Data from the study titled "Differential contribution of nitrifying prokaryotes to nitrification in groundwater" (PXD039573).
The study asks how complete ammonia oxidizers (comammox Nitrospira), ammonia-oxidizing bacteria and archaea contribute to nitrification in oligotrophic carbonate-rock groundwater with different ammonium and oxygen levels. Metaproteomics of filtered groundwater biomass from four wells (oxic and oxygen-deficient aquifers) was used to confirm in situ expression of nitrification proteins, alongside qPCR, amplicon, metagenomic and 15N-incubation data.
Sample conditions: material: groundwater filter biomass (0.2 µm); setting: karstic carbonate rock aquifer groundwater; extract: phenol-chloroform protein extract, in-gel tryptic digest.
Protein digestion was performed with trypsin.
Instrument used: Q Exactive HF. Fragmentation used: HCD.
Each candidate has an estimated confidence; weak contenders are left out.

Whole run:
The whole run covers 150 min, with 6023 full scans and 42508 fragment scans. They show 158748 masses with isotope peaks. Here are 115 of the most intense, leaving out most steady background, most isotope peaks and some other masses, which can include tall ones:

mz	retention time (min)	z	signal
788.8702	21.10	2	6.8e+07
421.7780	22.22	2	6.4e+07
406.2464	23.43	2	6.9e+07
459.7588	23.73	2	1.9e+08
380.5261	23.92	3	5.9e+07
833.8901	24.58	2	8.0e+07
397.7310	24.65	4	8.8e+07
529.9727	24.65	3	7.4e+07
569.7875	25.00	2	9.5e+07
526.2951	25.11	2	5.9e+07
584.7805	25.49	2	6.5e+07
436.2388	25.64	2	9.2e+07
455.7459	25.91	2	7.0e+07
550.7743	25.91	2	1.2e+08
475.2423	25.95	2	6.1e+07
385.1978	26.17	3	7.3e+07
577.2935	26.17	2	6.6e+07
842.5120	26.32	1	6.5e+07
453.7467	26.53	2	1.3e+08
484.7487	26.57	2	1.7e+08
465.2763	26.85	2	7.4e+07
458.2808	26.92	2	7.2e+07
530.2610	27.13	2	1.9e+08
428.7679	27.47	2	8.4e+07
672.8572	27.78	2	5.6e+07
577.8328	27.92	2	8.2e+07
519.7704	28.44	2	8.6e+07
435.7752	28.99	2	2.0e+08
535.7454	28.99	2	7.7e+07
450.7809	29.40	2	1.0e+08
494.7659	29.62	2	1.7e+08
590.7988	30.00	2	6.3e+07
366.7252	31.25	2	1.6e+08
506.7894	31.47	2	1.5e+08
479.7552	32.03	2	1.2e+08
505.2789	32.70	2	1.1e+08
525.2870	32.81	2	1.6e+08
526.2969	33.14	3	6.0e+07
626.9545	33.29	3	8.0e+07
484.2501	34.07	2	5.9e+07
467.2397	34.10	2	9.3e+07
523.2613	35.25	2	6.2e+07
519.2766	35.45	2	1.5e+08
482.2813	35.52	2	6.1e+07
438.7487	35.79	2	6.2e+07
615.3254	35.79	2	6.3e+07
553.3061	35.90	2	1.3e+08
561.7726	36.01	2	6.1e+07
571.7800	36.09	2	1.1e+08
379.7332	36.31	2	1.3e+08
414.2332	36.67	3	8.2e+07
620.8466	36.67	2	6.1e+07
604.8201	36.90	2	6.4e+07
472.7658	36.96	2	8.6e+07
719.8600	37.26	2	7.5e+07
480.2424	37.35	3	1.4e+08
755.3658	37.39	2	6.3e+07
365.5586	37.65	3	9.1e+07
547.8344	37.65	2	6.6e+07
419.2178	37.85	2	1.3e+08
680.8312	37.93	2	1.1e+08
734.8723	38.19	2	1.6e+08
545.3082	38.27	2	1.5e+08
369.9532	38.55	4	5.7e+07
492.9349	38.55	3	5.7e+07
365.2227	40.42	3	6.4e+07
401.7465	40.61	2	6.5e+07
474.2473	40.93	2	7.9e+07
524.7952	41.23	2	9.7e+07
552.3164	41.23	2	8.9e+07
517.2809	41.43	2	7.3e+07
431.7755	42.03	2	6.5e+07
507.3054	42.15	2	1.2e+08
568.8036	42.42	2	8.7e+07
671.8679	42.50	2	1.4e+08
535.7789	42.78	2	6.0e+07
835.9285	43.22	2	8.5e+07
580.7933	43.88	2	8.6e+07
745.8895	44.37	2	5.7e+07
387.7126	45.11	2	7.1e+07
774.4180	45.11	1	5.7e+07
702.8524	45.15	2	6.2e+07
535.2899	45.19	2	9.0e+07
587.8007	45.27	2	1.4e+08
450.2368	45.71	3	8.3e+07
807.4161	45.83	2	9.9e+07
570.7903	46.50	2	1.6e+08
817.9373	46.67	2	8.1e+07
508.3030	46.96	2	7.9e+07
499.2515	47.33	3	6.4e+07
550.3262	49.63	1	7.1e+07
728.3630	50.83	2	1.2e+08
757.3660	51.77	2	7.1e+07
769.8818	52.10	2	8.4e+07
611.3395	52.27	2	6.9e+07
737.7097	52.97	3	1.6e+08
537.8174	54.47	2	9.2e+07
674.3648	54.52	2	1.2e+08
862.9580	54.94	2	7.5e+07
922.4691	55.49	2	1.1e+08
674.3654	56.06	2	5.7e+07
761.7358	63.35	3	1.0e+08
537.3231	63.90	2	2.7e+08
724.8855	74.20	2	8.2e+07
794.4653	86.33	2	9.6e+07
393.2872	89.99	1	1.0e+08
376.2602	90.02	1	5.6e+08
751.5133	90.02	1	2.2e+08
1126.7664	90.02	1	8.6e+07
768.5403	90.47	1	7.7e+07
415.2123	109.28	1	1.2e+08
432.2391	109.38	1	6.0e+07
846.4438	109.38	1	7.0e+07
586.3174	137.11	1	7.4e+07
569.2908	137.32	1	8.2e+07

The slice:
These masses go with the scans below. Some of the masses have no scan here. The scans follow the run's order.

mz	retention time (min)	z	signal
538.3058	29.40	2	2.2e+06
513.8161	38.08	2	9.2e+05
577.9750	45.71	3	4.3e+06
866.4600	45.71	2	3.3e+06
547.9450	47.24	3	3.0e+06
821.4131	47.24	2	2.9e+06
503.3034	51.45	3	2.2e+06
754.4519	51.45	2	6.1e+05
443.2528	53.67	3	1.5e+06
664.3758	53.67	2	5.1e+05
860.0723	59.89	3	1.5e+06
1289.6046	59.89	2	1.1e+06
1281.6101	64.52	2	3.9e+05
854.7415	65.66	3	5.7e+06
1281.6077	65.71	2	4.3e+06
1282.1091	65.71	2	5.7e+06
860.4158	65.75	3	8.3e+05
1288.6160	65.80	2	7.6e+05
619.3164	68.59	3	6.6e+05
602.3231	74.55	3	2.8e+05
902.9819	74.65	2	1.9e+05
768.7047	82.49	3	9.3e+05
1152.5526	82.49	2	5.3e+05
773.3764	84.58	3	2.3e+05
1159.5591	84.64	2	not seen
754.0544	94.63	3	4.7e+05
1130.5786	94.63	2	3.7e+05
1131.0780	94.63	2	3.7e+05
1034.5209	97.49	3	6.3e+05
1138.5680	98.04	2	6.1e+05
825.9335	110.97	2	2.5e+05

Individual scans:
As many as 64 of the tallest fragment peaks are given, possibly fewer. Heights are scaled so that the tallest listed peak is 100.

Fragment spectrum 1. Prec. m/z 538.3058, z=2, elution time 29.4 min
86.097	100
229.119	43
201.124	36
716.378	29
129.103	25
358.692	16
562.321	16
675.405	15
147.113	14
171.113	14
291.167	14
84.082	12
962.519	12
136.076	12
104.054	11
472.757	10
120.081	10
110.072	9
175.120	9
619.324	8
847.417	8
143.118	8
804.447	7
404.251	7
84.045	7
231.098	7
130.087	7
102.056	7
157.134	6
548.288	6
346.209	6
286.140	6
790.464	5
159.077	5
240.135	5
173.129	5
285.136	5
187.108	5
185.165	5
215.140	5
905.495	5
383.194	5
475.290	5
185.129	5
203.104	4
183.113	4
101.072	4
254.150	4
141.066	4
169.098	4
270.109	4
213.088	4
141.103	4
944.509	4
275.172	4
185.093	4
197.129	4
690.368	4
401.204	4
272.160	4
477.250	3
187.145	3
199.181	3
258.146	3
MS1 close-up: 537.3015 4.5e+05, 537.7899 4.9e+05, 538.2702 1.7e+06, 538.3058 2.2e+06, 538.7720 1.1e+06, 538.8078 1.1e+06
Explained peaks:
imm. E-H2O	84.05
imm. K-NH3	84.08
imm. L/I	86.10
imm. E	102.06
y1-H2O	129.10
y1-NH3	130.09
a2	143.12
y1	147.11
b2	171.11
int(IGS-H2O)	240.14
b3-H2O	254.15
int(IGS)	258.15
b3	272.16
y3	291.17
b4-H2O	383.19
b4	401.20
y4	404.25
y10-H2O 2+	472.76
y5	475.29
y6	562.32
y7	675.41
y8	804.45
y9	905.50
y10-H2O	944.51
y10	962.52
Rank 1: IGTELSAIGSK (very high)

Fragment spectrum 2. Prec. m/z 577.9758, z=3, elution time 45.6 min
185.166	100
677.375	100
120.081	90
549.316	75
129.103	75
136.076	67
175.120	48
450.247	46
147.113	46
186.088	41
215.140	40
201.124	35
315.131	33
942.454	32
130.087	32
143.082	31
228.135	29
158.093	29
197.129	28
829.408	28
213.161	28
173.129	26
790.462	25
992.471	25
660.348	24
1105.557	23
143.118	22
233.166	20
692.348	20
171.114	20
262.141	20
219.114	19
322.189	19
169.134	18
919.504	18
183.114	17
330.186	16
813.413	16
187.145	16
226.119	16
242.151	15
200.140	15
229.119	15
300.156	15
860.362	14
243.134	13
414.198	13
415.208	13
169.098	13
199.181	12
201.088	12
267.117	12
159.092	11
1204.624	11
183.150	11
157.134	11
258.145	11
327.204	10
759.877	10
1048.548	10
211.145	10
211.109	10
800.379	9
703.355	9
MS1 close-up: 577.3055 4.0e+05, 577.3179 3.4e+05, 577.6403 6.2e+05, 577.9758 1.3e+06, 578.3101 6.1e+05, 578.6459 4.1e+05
Explained peaks:
imm. F	120.08
b2	143.08
y1-NH3	158.09
y1	175.12
y2	322.19
y3	450.25
y4	549.32
y5-NH3	660.35
y5	677.38
y6	790.46
b8	813.41
y7	919.50
b9	942.45
y8	1048.55
Rank 1: AAANKDLEEIQVQFR (very high)

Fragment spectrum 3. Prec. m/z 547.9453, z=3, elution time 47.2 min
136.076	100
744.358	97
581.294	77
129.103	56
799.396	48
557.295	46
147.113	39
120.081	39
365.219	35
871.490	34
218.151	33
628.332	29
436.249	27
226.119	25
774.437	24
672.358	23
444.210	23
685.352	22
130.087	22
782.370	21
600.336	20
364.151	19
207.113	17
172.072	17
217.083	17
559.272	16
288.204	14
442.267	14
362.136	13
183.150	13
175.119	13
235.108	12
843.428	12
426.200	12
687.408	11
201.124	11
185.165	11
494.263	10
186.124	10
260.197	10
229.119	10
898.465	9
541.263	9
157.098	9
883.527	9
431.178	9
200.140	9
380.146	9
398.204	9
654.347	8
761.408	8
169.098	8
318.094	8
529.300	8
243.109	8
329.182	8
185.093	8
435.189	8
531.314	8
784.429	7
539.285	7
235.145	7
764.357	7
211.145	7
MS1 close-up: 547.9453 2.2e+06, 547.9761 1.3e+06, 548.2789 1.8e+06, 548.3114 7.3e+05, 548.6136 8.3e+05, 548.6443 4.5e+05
Explained peaks:
imm. F	120.08
y1-H2O	129.10
y1-NH3	130.09
imm. Y	136.08
y1	147.11
int(GN)	172.07
b2	200.14
y2-NH3	201.12
int(SE)	217.08
y2	218.15
int(DI)	229.12
int(AGN)	243.11
b3	329.18
int(YSE-H2O)	362.14
int(SEF)	364.15
y3	365.22
int(YSE)	380.15
b4-H2O	426.20
int(SEFA)	435.19
b4	444.21
y4	494.26
a5	529.30
b5-H2O	539.29
b5	557.30
y5	581.29
a6	600.34
b6	628.33
b7	685.35
y6	744.36
b8-NH3	782.37
b8	799.40
y7	843.43
b9	898.47
Rank 1: KAEDIAGNVYSEFAK (very high)

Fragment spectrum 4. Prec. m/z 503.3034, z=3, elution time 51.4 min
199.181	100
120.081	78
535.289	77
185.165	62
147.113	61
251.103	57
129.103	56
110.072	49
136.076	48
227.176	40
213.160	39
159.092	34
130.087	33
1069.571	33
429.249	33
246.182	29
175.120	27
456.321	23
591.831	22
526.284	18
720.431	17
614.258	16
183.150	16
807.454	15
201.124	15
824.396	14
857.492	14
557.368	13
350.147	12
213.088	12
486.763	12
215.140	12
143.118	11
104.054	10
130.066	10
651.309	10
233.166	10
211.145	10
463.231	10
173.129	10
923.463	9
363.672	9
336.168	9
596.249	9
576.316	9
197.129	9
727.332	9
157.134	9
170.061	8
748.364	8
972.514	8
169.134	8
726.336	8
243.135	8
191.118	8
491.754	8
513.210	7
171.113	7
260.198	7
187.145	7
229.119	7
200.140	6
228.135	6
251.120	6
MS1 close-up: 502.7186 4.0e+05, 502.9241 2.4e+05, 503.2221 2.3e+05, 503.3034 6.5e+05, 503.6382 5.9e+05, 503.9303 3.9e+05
Explained peaks:
imm. H	110.07
y1-H2O	129.10
y1-NH3	130.09
imm. Y	136.08
y1	147.11
int(LP-CO)	183.15
int(LV-CO)	185.17
a2	199.18
int(LP)	211.15
int(PD)	213.09
int(LV)	213.16
b2	227.18
y2	246.18
int(PDH)	350.15
y7 2+	429.25
y4	456.32
int(LPDH)	463.23
y8 2+	486.76
int(PDHY)	513.21
y9-H2O 2+	526.28
y9 2+	535.29
y5	557.37
y10 2+	591.83
int(PDHYT)	614.26
y6	720.43
y7	857.49
y8	972.51
y9	1069.57
Rank 1: ILVLPDHYTPIVK (very high)

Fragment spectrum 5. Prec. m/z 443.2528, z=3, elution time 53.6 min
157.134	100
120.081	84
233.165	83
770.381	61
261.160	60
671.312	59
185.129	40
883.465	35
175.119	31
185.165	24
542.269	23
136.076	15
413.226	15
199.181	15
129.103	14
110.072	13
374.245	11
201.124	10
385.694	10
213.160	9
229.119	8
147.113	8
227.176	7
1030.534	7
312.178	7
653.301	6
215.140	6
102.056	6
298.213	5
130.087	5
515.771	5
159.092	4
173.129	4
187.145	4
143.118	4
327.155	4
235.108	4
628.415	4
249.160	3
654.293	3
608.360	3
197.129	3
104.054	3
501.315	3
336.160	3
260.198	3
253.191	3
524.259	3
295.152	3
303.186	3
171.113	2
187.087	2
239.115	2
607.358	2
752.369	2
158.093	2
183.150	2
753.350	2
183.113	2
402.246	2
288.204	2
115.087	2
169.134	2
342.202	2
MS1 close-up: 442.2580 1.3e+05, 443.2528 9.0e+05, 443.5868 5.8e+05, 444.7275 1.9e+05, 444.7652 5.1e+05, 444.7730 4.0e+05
Explained peaks:
imm. E	102.06
imm. H	110.07
imm. F	120.08
a2	157.13
y1-NH3	158.09
y1	175.12
b2	185.13
int(LV-CO)	185.17
int(LL-CO)	199.18
int(VE-CO)	201.12
int(LV)	213.16
int(LL)	227.18
int(VE)	229.12
int(LF-CO)	233.17
int(TH)	239.12
int(LF)	261.16
y2-NH3	295.15
b3	298.21
y2	312.18
y5-H2O 2+	327.16
y5 2+	336.16
int(LVE)	342.20
int(LLF)	374.25
y6 2+	385.69
y3	413.23
y8 2+	515.77
y4-H2O	524.26
y4	542.27
y5-H2O	653.30
y5	671.31
y6-H2O	752.37
y6-NH3	753.35
y6	770.38
y7	883.47
y8	1030.53
Rank 1: ALLFLVEETHR (very high)

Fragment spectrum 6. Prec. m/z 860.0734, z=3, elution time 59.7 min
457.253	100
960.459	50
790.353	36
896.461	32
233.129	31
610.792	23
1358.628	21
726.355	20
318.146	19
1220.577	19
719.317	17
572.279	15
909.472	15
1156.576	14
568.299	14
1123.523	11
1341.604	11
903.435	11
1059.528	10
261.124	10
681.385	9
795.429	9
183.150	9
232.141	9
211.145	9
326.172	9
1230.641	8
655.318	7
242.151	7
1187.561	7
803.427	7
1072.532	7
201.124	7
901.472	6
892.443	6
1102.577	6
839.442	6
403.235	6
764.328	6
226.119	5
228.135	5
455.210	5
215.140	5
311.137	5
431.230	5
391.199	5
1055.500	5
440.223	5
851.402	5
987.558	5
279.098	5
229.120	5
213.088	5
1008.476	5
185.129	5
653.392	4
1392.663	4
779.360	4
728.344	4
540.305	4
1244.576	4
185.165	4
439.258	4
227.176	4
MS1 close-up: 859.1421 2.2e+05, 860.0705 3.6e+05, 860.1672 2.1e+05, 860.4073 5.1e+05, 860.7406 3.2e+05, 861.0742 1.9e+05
Explained peaks:
a2	183.15
int(LA)	185.13
int(LD-CO)	201.12
b2	211.15
int(DP)	213.09
int(PQ)	226.12
int(LN)	228.14
int(LD)	229.12
y2	232.14
int(PY-CO)	233.13
int(GLA)	242.15
int(PY)	261.12
int(YD)	279.10
int(PYG)	318.15
int(PLD)	326.17
int(PYGL)	431.23
b4	439.26
y4-NH3	440.22
y4	457.25
a5	540.31
b5	568.30
y5	572.28
y11 2+	610.79
a6	653.39
y6-CH4SO	655.32
b6	681.39
y6	719.32
y7-CH4SO	726.36
y7	790.35
b7	795.43
y8-CH4SO	839.44
b8-NH3	892.44
y9-CH4SO	896.46
y8	903.44
b8	909.47
y9	960.46
b9-NH3	1055.50
y10-CH4SO	1059.53
b9	1072.53
y10	1123.52
y11-CH4SO	1156.58
b10	1187.56
y11	1220.58
b11	1244.58
b12-NH3	1341.60
b12	1358.63
Rank 1: LPLDELNNYDGNPYGLAM[+15.9949]DPQGR (very high)

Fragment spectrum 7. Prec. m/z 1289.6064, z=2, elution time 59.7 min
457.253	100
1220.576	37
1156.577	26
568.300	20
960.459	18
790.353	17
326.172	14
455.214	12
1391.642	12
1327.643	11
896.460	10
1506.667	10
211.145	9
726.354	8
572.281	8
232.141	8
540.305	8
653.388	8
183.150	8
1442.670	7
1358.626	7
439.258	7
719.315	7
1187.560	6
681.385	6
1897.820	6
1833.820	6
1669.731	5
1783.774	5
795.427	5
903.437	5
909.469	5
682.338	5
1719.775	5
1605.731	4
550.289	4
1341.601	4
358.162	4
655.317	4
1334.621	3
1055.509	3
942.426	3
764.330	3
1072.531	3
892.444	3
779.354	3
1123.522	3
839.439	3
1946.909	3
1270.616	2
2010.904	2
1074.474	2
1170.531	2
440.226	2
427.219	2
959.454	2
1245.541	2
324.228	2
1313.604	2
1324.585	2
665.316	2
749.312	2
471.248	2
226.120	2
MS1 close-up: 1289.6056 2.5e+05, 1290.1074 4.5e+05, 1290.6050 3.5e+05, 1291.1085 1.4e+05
The same neutral mass as scan 6, in a different charge state and at about the same time. The peaks in common include scan 6's y4, y5, y6, y7, y8, y9, y10 and y11.
Explained peaks:
a2	183.15
b2	211.15
int(PQ)	226.12
y2	232.14
b3	324.23
int(PLD)	326.17
int(LDE)	358.16
b4	439.26
y4-NH3	440.23
int(PLDE)	455.21
y4	457.25
int(LDEL)	471.25
a5	540.31
b5-H2O	550.29
b5	568.30
y5	572.28
a6	653.39
y6-CH4SO	655.32
b6	681.39
int(PLDELN)	682.34
y6	719.32
y7-CH4SO	726.35
y7	790.35
b7	795.43
y8-CH4SO	839.44
b8-NH3	892.44
y9-CH4SO	896.46
y8	903.44
b8	909.47
y9	960.46
b9-NH3	1055.51
b9	1072.53
y10	1123.52
y11-CH4SO	1156.58
b10-NH3	1170.53
b10	1187.56
y11	1220.58
y12-CH4SO	1270.62
y13-CH4SO	1327.64
y12	1334.62
b12-NH3	1341.60
b12	1358.63
y13	1391.64
y14-CH4SO	1442.67
y14	1506.67
y15-CH4SO	1605.73
y15	1669.73
y16-CH4SO	1719.78
y16	1783.77
y17-CH4SO	1833.82
y17	1897.82
y18-CH4SO	1946.91
y18	2010.90
Rank 1: LPLDELNNYDGNPYGLAM[+15.9949]DPQGR (very high)

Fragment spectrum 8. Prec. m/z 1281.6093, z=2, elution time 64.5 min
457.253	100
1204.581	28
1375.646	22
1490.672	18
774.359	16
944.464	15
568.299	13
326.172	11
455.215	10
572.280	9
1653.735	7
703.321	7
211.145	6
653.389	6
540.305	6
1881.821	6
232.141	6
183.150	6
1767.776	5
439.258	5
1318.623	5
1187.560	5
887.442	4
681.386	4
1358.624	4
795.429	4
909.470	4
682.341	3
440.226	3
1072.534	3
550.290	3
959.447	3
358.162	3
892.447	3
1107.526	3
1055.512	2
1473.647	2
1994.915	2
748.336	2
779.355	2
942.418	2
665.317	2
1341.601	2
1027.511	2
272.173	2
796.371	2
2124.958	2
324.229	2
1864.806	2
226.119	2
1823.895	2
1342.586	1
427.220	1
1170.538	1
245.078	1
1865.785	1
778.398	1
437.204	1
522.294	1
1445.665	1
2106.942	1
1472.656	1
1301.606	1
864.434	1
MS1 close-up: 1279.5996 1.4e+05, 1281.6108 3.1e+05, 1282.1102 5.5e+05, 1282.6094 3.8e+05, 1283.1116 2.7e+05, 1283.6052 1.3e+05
Compared with scan 7, this peptide measures about 15.99 Da lighter. Shared peaks include that scan's b7, b8, b9, b10, b12, y2, y4 and y5. Moved by the same mass: that scan's y6 to 703.32, y7 to 774.36, y8 to 887.44, y9 to 944.46, y10 to 1107.53.
Explained peaks:
a2	183.15
b2	211.15
int(PQ)	226.12
y2	232.14
int(DE)	245.08
b3	324.23
int(PLD)	326.17
int(LDE)	358.16
b4	439.26
y4-NH3	440.23
int(PLDE)	455.22
y4	457.25
a5	540.31
b5-H2O	550.29
b5	568.30
y5	572.28
a6	653.39
b6	681.39
int(PLDELN)	682.34
y6	703.32
y7	774.36
b7-NH3	778.40
b7	795.43
y8	887.44
b8-NH3	892.45
b8	909.47
y9	944.46
b9-NH3	1055.51
b9	1072.53
y10	1107.53
b10-NH3	1170.54
b10	1187.56
y11	1204.58
y12-NH3	1301.61
y12	1318.62
b12-NH3	1341.60
b12	1358.62
y13	1375.65
y14-H2O	1472.66
y14-NH3	1473.65
y14	1490.67
y15	1653.74
y16	1767.78
y17-NH3	1864.81
y17	1881.82
y18	1994.92
Rank 1: LPLDELNNYDGNPYGLAMDPQGR (very high)

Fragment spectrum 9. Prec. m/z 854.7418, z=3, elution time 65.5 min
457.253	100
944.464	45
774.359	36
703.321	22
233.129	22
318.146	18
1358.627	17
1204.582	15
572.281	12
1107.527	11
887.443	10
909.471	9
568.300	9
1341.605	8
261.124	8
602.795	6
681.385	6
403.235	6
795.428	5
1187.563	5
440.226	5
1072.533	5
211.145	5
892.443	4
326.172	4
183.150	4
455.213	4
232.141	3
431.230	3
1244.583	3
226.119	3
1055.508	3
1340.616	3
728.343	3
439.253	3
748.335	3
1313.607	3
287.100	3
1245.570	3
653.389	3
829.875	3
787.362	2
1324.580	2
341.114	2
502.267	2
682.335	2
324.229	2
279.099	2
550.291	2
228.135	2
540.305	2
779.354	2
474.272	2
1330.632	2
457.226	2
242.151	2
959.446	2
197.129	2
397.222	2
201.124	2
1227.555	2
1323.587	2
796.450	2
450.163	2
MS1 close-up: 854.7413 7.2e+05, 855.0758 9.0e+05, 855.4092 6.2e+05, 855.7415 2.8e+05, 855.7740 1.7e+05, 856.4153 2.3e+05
The same neutral mass as scan 8, in a different charge state. Recurring here: scan 8's y4, y5, y6, y7, y8, y9, y10 and y11.
Explained peaks:
a2	183.15
b2	211.15
int(PQ)	226.12
int(LN)	228.14
y2	232.14
int(PY-CO)	233.13
int(GLA)	242.15
int(PY)	261.12
int(YD)	279.10
int(DGN)	287.10
int(PYG)	318.15
b3	324.23
int(PLD)	326.17
int(PYGL)	431.23
b4	439.25
y4-NH3	440.23
int(NYDG)	450.16
int(PLDE)	455.21
y4	457.25
int(PYGLA)	502.27
a5	540.31
b5-H2O	550.29
b5	568.30
y5	572.28
y11 2+	602.80
a6	653.39
b6	681.39
y6	703.32
y7	774.36
b7	795.43
y8	887.44
b8-NH3	892.44
b8	909.47
y9	944.46
b9-NH3	1055.51
b9	1072.53
y10	1107.53
b10	1187.56
y11	1204.58
b11-NH3	1227.56
b11	1244.58
a12	1330.63
b12-H2O	1340.62
b12-NH3	1341.61
b12	1358.63
Rank 1: LPLDELNNYDGNPYGLAMDPQGR (very high)

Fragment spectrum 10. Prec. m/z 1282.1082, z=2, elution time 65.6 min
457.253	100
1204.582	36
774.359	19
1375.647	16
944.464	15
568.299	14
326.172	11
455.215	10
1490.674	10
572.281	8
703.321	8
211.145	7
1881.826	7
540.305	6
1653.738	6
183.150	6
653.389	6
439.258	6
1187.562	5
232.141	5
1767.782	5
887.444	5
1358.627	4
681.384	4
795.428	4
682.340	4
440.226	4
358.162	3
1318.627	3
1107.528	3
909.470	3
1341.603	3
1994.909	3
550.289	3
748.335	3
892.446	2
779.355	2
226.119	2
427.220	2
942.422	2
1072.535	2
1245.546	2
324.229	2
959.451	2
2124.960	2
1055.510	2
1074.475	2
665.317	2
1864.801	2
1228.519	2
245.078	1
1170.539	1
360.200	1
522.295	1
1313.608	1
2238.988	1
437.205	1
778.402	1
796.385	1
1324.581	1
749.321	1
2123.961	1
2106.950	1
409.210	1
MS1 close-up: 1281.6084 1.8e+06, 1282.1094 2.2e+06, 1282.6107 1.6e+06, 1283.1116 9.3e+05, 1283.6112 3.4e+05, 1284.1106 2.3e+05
Explained peaks:
a2	183.15
b2	211.15
int(PQ)	226.12
y2	232.14
int(DE)	245.08
b3	324.23
int(PLD)	326.17
int(LDE)	358.16
y3	360.20
b4	439.26
y4-NH3	440.23
int(PLDE)	455.22
y4	457.25
a5	540.31
b5-H2O	550.29
b5	568.30
y5	572.28
a6	653.39
b6	681.38
int(PLDELN)	682.34
y6	703.32
y7	774.36
b7-NH3	778.40
b7	795.43
y8	887.44
b8-NH3	892.45
b8	909.47
y9	944.46
b9-NH3	1055.51
b9	1072.54
y10	1107.53
b10-NH3	1170.54
b10	1187.56
y11	1204.58
y12	1318.63
b12-NH3	1341.60
b12	1358.63
y13	1375.65
y14	1490.67
y15	1653.74
y16	1767.78
y17-NH3	1864.80
y17	1881.83
y18	1994.91
y19	2123.96
y19 13C	2124.96
y20	2238.99
Rank 1: LPLDELNNYDGNPYGLAMDPQGR as its M+1 isotope (very high)

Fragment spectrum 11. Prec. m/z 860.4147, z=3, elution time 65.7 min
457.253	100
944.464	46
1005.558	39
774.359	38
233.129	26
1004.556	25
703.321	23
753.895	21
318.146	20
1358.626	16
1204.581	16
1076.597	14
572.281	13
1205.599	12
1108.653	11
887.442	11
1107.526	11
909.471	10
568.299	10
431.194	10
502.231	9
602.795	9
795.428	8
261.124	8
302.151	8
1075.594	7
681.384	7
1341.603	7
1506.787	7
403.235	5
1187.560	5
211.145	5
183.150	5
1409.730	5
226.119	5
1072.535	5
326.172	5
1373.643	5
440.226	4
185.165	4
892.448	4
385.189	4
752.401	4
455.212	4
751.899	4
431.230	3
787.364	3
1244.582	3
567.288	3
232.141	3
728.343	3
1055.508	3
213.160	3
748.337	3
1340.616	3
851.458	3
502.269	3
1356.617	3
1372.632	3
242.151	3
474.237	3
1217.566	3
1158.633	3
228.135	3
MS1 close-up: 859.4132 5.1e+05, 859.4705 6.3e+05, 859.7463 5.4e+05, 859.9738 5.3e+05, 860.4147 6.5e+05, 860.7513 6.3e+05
Explained peaks:
a2	183.15
b2	211.15
int(PQ)	226.12
int(LN)	228.14
y2	232.14
int(GLA)	242.15
int(PLD)	326.17
int(LAMD)	431.19
y4-NH3	440.23
int(PLDE)	455.21
y4	457.25
b5	568.30
y5	572.28
b6	681.38
y6	703.32
y7	774.36
b7	795.43
y8	887.44
b8-NH3	892.45
b8	909.47
y9	944.46
b9-NH3	1055.51
b9	1072.54
y10	1107.53
b10	1187.56
b11	1244.58
b12-H2O	1340.62
b12-NH3	1341.60
b12	1358.63
Rank 1: LPLDELNNYDGNP[+15.9949]YGLAMDPQGR as its M+1 isotope (high)

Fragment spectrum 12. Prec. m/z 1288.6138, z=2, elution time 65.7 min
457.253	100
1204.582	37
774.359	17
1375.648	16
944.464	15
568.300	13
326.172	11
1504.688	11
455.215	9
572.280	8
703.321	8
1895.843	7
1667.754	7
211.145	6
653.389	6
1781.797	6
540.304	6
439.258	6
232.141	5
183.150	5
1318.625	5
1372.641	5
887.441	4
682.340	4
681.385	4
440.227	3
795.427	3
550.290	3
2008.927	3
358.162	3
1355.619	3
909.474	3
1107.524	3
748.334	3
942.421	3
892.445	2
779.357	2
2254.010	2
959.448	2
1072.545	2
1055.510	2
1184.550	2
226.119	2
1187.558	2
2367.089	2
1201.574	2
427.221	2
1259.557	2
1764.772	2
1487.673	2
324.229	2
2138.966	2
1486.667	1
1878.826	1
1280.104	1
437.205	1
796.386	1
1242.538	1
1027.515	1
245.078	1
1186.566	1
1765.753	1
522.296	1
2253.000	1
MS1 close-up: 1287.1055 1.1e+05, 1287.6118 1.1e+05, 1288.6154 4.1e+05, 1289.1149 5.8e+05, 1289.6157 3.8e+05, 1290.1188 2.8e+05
Explained peaks: no ion series assigned
Rank 1: unidentified

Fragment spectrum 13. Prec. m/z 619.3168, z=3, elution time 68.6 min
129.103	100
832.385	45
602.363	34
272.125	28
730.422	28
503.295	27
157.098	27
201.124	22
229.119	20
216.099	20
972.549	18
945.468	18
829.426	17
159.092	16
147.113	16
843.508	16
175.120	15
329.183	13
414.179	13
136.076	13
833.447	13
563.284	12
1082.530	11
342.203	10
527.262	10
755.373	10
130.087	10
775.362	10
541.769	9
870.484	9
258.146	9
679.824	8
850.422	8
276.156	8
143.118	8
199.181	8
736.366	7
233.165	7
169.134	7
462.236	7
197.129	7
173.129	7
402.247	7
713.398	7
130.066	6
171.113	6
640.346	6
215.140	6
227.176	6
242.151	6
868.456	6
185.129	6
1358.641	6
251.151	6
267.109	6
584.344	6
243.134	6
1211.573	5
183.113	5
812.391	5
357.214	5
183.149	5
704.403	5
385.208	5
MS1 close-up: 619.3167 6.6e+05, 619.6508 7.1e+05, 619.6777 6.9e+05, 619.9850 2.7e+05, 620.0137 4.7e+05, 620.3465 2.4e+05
Explained peaks:
a2	129.10
y1-NH3	130.09
int(IG-CO)	143.12
y1	147.11
b2	157.10
imm. W	159.09
int(IG)	171.11
int(LI-CO)	199.18
int(DL-CO)	201.12
int(LI)	227.18
int(DL)	229.12
int(HI)	251.15
y2-H2O	258.15
int(EH)	267.11
b3	272.13
y2	276.16
int(DLI)	342.20
a4	357.21
b4	385.21
int(FEH)	414.18
y3	462.24
int(IFEH)	527.26
y9 2+	541.77
y4	563.28
y11 2+	679.82
y12 2+	736.37
y6	775.36
y7	832.39
y14 2+	850.42
y8	945.47
y9	1082.53
y10	1211.57
y11	1358.64
Rank 1: GVDLIFEHIGPDTWEK (very high)

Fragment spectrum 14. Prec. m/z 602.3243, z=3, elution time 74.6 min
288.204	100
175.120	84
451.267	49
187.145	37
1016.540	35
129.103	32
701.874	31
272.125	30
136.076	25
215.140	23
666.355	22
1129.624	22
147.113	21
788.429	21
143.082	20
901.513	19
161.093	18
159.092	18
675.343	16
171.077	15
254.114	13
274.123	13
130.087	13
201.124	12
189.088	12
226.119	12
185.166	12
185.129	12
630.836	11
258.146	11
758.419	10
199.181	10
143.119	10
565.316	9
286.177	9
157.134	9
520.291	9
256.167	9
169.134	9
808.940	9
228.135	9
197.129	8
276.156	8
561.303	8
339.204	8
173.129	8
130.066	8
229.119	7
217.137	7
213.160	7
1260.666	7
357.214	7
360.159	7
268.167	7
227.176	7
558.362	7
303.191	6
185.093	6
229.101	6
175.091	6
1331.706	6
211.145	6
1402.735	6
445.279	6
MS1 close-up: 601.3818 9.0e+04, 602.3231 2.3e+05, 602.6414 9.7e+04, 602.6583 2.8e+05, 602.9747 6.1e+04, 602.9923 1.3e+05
Explained peaks:
y1-H2O	129.10
y1-NH3	130.09
int(AA)	143.08
y1	147.11
int(LA-CO)	157.13
a2	161.09
b2-H2O	171.08
int(LA)	185.13
int(TL-CO)	187.15
b2	189.09
int(TL-H2O)	197.13
int(LI-CO)	199.18
int(ID-CO)	201.12
int(TL)	215.14
int(LI)	227.18
int(IN)	228.14
int(ID)	229.12
int(LAA)	256.17
y2-H2O	258.15
int(TLA-H2O)	268.17
b3-H2O	272.13
int(AAM)	274.12
y2	276.16
int(TLA)	286.18
int(TLAA)	357.21
int(MID)	360.16
y4	561.30
y9 2+	565.32
y10 2+	630.84
y11 2+	666.36
y5	675.34
y12 2+	701.87
y13 2+	758.42
y6	788.43
y14 2+	808.94
y7	901.51
y8	1016.54
y9	1129.62
y10	1260.67
y11	1331.71
y12	1402.74
Rank 1: STTLAAMIDLINREEK (very high)

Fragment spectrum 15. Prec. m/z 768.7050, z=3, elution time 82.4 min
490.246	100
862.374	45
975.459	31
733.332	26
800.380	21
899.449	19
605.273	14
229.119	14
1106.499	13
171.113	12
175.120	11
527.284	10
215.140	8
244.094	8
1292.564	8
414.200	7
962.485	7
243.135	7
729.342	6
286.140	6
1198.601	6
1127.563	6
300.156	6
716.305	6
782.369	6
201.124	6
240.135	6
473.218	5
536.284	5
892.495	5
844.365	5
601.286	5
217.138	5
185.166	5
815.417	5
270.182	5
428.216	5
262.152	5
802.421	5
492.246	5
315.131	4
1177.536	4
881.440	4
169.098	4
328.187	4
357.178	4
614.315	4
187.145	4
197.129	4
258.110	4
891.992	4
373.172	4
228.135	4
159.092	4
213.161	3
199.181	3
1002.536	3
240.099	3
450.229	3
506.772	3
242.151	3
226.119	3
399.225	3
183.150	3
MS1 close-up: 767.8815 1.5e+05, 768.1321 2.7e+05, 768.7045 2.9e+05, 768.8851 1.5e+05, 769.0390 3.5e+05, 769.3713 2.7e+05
Explained peaks:
b2	171.11
y1	175.12
int(VL-CO)	185.17
int(IS)	201.12
int(VL)	213.16
int(LE-CO)	215.14
int(LD)	229.12
int(EQ-H2O)	240.10
int(QI)	242.15
int(LE)	243.14
int(DQ)	244.09
int(EQ)	258.11
y2	262.15
b3	286.14
int(LDA)	300.16
int(ADQ)	315.13
int(VLD)	328.19
int(DQI)	357.18
int(SDAV)	373.17
int(DAVL)	399.23
b4	414.20
int(ADQI)	428.22
y4-NH3	473.22
y4	490.25
b5	527.28
y5	605.27
b6	614.32
y6-NH3	716.31
b7	729.34
y6	733.33
b8-H2O	782.37
b8	800.38
y7-H2O	844.37
y7	862.37
b9-H2O	881.44
b9	899.45
y8	975.46
y9	1106.50
b11	1127.56
y10	1177.54
b12	1198.60
y11	1292.56
Rank 1: VADQISDAVLDAMLEQDPMSR (very high)

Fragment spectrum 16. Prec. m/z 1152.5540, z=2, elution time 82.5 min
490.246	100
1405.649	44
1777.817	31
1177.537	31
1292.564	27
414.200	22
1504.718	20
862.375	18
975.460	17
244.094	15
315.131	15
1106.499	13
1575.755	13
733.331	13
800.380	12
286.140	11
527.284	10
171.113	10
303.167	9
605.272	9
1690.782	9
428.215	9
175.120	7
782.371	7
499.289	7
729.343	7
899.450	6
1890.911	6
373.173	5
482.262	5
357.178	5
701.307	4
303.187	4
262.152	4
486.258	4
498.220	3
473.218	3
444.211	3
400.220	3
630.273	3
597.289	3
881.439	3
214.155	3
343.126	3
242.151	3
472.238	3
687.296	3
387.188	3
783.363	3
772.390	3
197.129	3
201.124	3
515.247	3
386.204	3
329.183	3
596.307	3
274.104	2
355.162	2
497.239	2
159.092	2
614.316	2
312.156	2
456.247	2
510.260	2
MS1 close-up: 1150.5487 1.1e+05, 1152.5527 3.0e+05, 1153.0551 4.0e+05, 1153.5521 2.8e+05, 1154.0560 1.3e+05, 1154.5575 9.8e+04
The same neutral mass as scan 15, at another charge and at about the same time. Recurring here: scan 15's y4, y5, y6, y7, y8, y9, y10 and y11.
Explained peaks:
b2	171.11
y1	175.12
int(IS)	201.12
int(QI-CO)	214.16
int(QI)	242.15
int(DQ)	244.09
y2	262.15
int(SDA)	274.10
b3	286.14
int(ADQ)	315.13
int(QIS)	329.18
int(DQI)	357.18
int(SDAV)	373.17
a4	386.20
int(ISDA)	387.19
b4	414.20
int(ADQI)	428.22
int(DQIS)	444.21
y4-H2O	472.24
y4-NH3	473.22
y4	490.25
a5	499.29
b5-NH3	510.26
b5	527.28
b6-H2O	596.31
b6-NH3	597.29
y5	605.27
b6	614.32
b7	729.34
y6	733.33
a8	772.39
b8-H2O	782.37
b8	800.38
y7	862.38
b9-H2O	881.44
b9	899.45
y8	975.46
y9	1106.50
y10	1177.54
y11	1292.56
y12	1405.65
y13	1504.72
y14	1575.76
y15	1690.78
y16	1777.82
y17	1890.91
Rank 1: VADQISDAVLDAMLEQDPMSR (very high)

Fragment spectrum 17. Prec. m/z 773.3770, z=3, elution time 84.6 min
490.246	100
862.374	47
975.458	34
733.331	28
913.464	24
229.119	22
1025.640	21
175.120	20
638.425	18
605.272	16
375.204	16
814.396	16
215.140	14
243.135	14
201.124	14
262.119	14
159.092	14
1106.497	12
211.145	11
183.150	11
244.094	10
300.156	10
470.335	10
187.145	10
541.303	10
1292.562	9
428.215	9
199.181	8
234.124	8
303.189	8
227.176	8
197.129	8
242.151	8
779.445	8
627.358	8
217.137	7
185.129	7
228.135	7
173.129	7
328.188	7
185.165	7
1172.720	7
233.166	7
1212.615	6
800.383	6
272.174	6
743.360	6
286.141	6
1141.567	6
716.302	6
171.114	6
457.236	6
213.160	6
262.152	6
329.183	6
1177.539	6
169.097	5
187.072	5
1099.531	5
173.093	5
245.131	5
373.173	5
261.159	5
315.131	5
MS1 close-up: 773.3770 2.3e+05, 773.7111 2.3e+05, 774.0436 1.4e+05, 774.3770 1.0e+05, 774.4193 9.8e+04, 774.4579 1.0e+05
Explained peaks: no ion series assigned
Rank 1: unassigned

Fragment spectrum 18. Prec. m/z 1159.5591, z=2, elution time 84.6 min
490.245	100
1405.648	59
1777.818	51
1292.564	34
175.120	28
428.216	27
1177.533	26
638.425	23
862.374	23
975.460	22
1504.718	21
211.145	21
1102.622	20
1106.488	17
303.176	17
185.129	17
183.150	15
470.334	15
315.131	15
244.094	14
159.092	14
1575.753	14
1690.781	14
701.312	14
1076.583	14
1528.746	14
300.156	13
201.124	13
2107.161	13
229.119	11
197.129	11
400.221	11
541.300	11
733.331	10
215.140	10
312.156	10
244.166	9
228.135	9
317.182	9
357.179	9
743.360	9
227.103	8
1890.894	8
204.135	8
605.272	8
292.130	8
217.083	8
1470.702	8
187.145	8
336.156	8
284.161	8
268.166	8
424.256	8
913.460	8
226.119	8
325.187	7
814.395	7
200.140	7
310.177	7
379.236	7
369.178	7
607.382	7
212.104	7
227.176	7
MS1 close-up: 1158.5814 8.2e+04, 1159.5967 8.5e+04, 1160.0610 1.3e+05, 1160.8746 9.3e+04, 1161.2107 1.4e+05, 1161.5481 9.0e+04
Explained peaks: no ion series assigned
Rank 1: unidentified

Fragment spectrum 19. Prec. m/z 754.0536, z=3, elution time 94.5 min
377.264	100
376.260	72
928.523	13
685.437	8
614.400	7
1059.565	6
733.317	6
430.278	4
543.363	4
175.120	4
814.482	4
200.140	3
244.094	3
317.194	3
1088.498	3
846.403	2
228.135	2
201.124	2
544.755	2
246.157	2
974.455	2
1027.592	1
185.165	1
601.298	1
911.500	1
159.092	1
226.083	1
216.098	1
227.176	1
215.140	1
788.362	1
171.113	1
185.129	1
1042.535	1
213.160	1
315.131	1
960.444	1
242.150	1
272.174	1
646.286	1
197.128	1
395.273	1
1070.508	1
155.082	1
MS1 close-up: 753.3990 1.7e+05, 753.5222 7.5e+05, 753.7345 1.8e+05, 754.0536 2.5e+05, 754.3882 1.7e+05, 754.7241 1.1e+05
Explained peaks:
a2	171.11
y1	175.12
int(SGA)	216.10
a3	228.14
int(GAD)	244.09
y2	246.16
int(NEA)	315.13
y3	317.19
y4	430.28
y5	543.36
y6	614.40
y7	685.44
b8	733.32
y8	814.48
b9	846.40
y9-NH3	911.50
y9	928.52
b10	974.46
y10-NH3	1042.54
y10	1059.57
b11	1088.50
Rank 1: TPGFSGADLQNLMNEAAILAAR (very high)

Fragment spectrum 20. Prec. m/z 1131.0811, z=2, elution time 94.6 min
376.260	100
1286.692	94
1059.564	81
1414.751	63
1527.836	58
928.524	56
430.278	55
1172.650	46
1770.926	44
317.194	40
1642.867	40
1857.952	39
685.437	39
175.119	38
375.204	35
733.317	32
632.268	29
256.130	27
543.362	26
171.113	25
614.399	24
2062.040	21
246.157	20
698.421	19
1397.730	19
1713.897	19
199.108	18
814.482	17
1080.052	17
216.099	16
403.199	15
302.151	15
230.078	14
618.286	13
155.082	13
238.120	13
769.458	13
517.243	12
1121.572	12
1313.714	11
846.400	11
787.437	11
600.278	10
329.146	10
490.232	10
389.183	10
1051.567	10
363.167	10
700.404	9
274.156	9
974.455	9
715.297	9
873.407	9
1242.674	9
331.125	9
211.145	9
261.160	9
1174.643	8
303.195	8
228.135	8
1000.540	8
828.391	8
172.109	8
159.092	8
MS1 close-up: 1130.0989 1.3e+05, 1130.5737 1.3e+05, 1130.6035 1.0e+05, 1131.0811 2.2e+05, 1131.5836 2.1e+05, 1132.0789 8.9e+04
Explained peaks:
int(PG)	155.08
a2	171.11
y1	175.12
b2	199.11
int(SGA)	216.10
a3	228.14
b3-H2O	238.12
y2	246.16
b3	256.13
int(PGF)	302.15
y3	317.19
int(SGAD)	331.13
int(FSGA)	363.17
a4	375.20
int(PGFS)	389.18
b4	403.20
y4	430.28
b5	490.23
int(PGFSGA)	517.24
y5	543.36
b7-H2O	600.28
y6	614.40
b7	618.29
y7	685.44
b8	733.32
y8	814.48
b9-H2O	828.39
b9	846.40
y9	928.52
b10	974.46
y10	1059.56
y21 2+	1080.05
precursor-H2O 2+	1121.57
y11	1172.65
y12	1286.69
y13-NH3	1397.73
y13	1414.75
y14	1527.84
y15	1642.87
y16	1713.90
y17	1770.93
y18	1857.95
y20	2062.04
Rank 1: TPGFSGADLQNLMNEAAILAAR as its M+1 isotope (very high)

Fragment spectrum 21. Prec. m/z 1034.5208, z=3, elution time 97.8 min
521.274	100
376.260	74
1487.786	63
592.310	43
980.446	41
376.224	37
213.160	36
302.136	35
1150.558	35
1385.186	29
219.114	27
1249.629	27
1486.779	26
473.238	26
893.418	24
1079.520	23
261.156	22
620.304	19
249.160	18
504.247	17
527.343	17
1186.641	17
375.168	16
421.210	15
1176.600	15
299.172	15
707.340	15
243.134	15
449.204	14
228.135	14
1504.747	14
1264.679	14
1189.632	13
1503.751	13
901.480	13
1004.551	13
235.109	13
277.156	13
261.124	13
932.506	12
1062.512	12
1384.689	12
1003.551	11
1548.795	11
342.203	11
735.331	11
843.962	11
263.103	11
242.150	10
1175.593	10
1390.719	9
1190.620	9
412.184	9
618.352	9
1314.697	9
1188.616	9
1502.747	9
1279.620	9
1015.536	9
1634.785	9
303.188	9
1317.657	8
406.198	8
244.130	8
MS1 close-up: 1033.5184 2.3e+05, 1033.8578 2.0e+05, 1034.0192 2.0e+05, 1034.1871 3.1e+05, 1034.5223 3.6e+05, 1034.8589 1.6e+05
Explained peaks:
b2	219.11
b11 2+	620.30
y8	932.51
y9	1003.55
y9 13C	1004.55
y11	1188.62
y12	1317.66
y26 2+	1384.69
y26 2+ 13C	1385.19
y15	1502.75
y15 13C	1503.75
y15 13C2	1504.75
Rank 1: FALPNAEVM[+15.9949]IHQVMGGAEGQATEIEITAR as its M+2 isotope (low); else FALPNAEVMIHQVM[+15.9949]GGAEGQATEIEITAR as its M+2 isotope (very low)
Same sequence; the site is what is uncertain.

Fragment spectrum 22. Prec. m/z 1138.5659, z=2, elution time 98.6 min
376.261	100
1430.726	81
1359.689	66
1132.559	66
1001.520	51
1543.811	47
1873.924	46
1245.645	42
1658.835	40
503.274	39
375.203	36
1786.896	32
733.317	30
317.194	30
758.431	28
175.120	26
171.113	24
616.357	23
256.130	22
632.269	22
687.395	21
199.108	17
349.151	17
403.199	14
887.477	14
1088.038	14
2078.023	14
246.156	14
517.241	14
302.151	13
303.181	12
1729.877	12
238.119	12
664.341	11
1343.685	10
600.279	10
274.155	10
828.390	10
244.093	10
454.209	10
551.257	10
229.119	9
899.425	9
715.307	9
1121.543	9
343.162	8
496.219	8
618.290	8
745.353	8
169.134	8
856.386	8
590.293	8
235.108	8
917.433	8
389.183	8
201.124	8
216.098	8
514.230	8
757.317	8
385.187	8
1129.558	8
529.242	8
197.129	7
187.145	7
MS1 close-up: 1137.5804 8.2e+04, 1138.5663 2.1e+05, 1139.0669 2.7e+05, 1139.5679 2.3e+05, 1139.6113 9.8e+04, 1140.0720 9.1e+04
Relative to scan 19, the neutral mass is about 15.98 Da heavier. Shared peaks include that scan's b8, y1, y2 and y3.
Explained peaks:
a2	171.11
y1	175.12
b2	199.11
int(DL-CO)	201.12
int(SGA)	216.10
int(DL)	229.12
int(FS)	235.11
b3-H2O	238.12
int(NE)	244.09
y2	246.16
b3	256.13
int(PGF)	302.15
y3	317.19
int(GFSG)	349.15
a4	375.20
b4-H2O	385.19
int(PGFS)	389.18
b4	403.20
int(PGFSGA)	517.24
b6-H2O	529.24
a7	590.29
b7-H2O	600.28
b7	618.29
b8-H2O	715.31
b8	733.32
b9-H2O	828.39
y21 2+	1088.04
precursor-H2O 2+	1129.56
y13	1430.73
y14	1543.81
y15	1658.84
y16	1729.88
y17	1786.90
y18	1873.92
y20	2078.02
Rank 1: TPGFSGADLQNLM[+15.9949]NEAAILAAR (high)

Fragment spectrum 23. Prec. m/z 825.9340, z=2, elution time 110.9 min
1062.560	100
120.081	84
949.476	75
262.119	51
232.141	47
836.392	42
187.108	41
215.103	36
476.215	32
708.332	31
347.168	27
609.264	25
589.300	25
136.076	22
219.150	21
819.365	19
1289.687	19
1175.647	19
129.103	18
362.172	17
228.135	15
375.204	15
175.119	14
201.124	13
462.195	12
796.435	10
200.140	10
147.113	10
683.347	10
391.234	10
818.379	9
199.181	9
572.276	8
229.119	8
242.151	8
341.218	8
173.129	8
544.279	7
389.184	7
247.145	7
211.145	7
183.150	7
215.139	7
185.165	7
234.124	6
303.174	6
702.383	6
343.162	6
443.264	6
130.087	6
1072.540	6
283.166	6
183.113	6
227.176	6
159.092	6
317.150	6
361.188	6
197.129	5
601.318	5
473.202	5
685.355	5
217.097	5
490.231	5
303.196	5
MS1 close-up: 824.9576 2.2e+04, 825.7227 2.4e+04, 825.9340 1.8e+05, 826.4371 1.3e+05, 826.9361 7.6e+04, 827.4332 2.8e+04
Explained peaks:
imm. F	120.08
y1	175.12
a2	187.11
int(IL-CO)	199.18
int(NI-CO)	200.14
b2	215.10
int(VF-CO)	219.15
int(IL)	227.18
int(NI)	228.14
y2	232.14
int(FN-CO)	234.12
int(LQ)	242.15
int(VF)	247.15
int(FN)	262.12
int(NIL)	341.22
y3	347.17
int(VFN)	361.19
b3	362.17
int(FNI)	375.20
y4	462.20
b4	476.22
int(QVFD)	490.23
b5-NH3	572.28
b5	589.30
y5	609.26
b6-NH3	685.36
b6	702.38
y6	708.33
y7-H2O	818.38
y7-NH3	819.37
y7	836.39
y8	949.48
y9	1062.56
y10	1175.65
y11	1289.69
Rank 1: DVFNILLQVFDDGR (very high)

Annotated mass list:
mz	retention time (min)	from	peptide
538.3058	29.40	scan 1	IGTELSAIGSK
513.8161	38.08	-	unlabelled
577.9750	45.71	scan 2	AAANKDLEEIQVQFR
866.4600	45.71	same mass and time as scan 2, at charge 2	AAANKDLEEIQVQFR
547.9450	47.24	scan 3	KAEDIAGNVYSEFAK
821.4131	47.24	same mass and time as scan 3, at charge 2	KAEDIAGNVYSEFAK
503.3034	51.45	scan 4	ILVLPDHYTPIVK
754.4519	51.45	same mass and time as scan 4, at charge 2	ILVLPDHYTPIVK
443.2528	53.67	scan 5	ALLFLVEETHR
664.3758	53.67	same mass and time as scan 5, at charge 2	ALLFLVEETHR
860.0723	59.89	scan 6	LPLDELNNYDGNPYGLAM[+15.9949]DPQGR
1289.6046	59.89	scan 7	LPLDELNNYDGNPYGLAM[+15.9949]DPQGR
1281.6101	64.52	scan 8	LPLDELNNYDGNPYGLAMDPQGR
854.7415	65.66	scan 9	LPLDELNNYDGNPYGLAMDPQGR
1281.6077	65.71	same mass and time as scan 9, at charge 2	LPLDELNNYDGNPYGLAMDPQGR
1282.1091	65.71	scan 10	LPLDELNNYDGNPYGLAMDPQGR as its M+1 isotope
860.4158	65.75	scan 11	LPLDELNNYDGNP[+15.9949]YGLAMDPQGR as its M+1 isotope
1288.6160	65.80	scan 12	unlabelled
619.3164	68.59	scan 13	GVDLIFEHIGPDTWEK
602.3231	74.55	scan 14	STTLAAMIDLINREEK
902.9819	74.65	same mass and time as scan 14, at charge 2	STTLAAMIDLINREEK
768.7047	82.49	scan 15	VADQISDAVLDAMLEQDPMSR
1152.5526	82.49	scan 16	VADQISDAVLDAMLEQDPMSR
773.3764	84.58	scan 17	unlabelled
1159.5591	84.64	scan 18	unlabelled
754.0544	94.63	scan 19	TPGFSGADLQNLMNEAAILAAR
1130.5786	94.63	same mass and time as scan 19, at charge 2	TPGFSGADLQNLMNEAAILAAR
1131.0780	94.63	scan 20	TPGFSGADLQNLMNEAAILAAR as its M+1 isotope
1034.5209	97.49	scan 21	FALPNAEVM[+15.9949]IHQVMGGAEGQATEIEITAR as its M+2 isotope (only a guess)
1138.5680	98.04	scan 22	TPGFSGADLQNLM[+15.9949]NEAAILAAR
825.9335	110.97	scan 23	DVFNILLQVFDDGR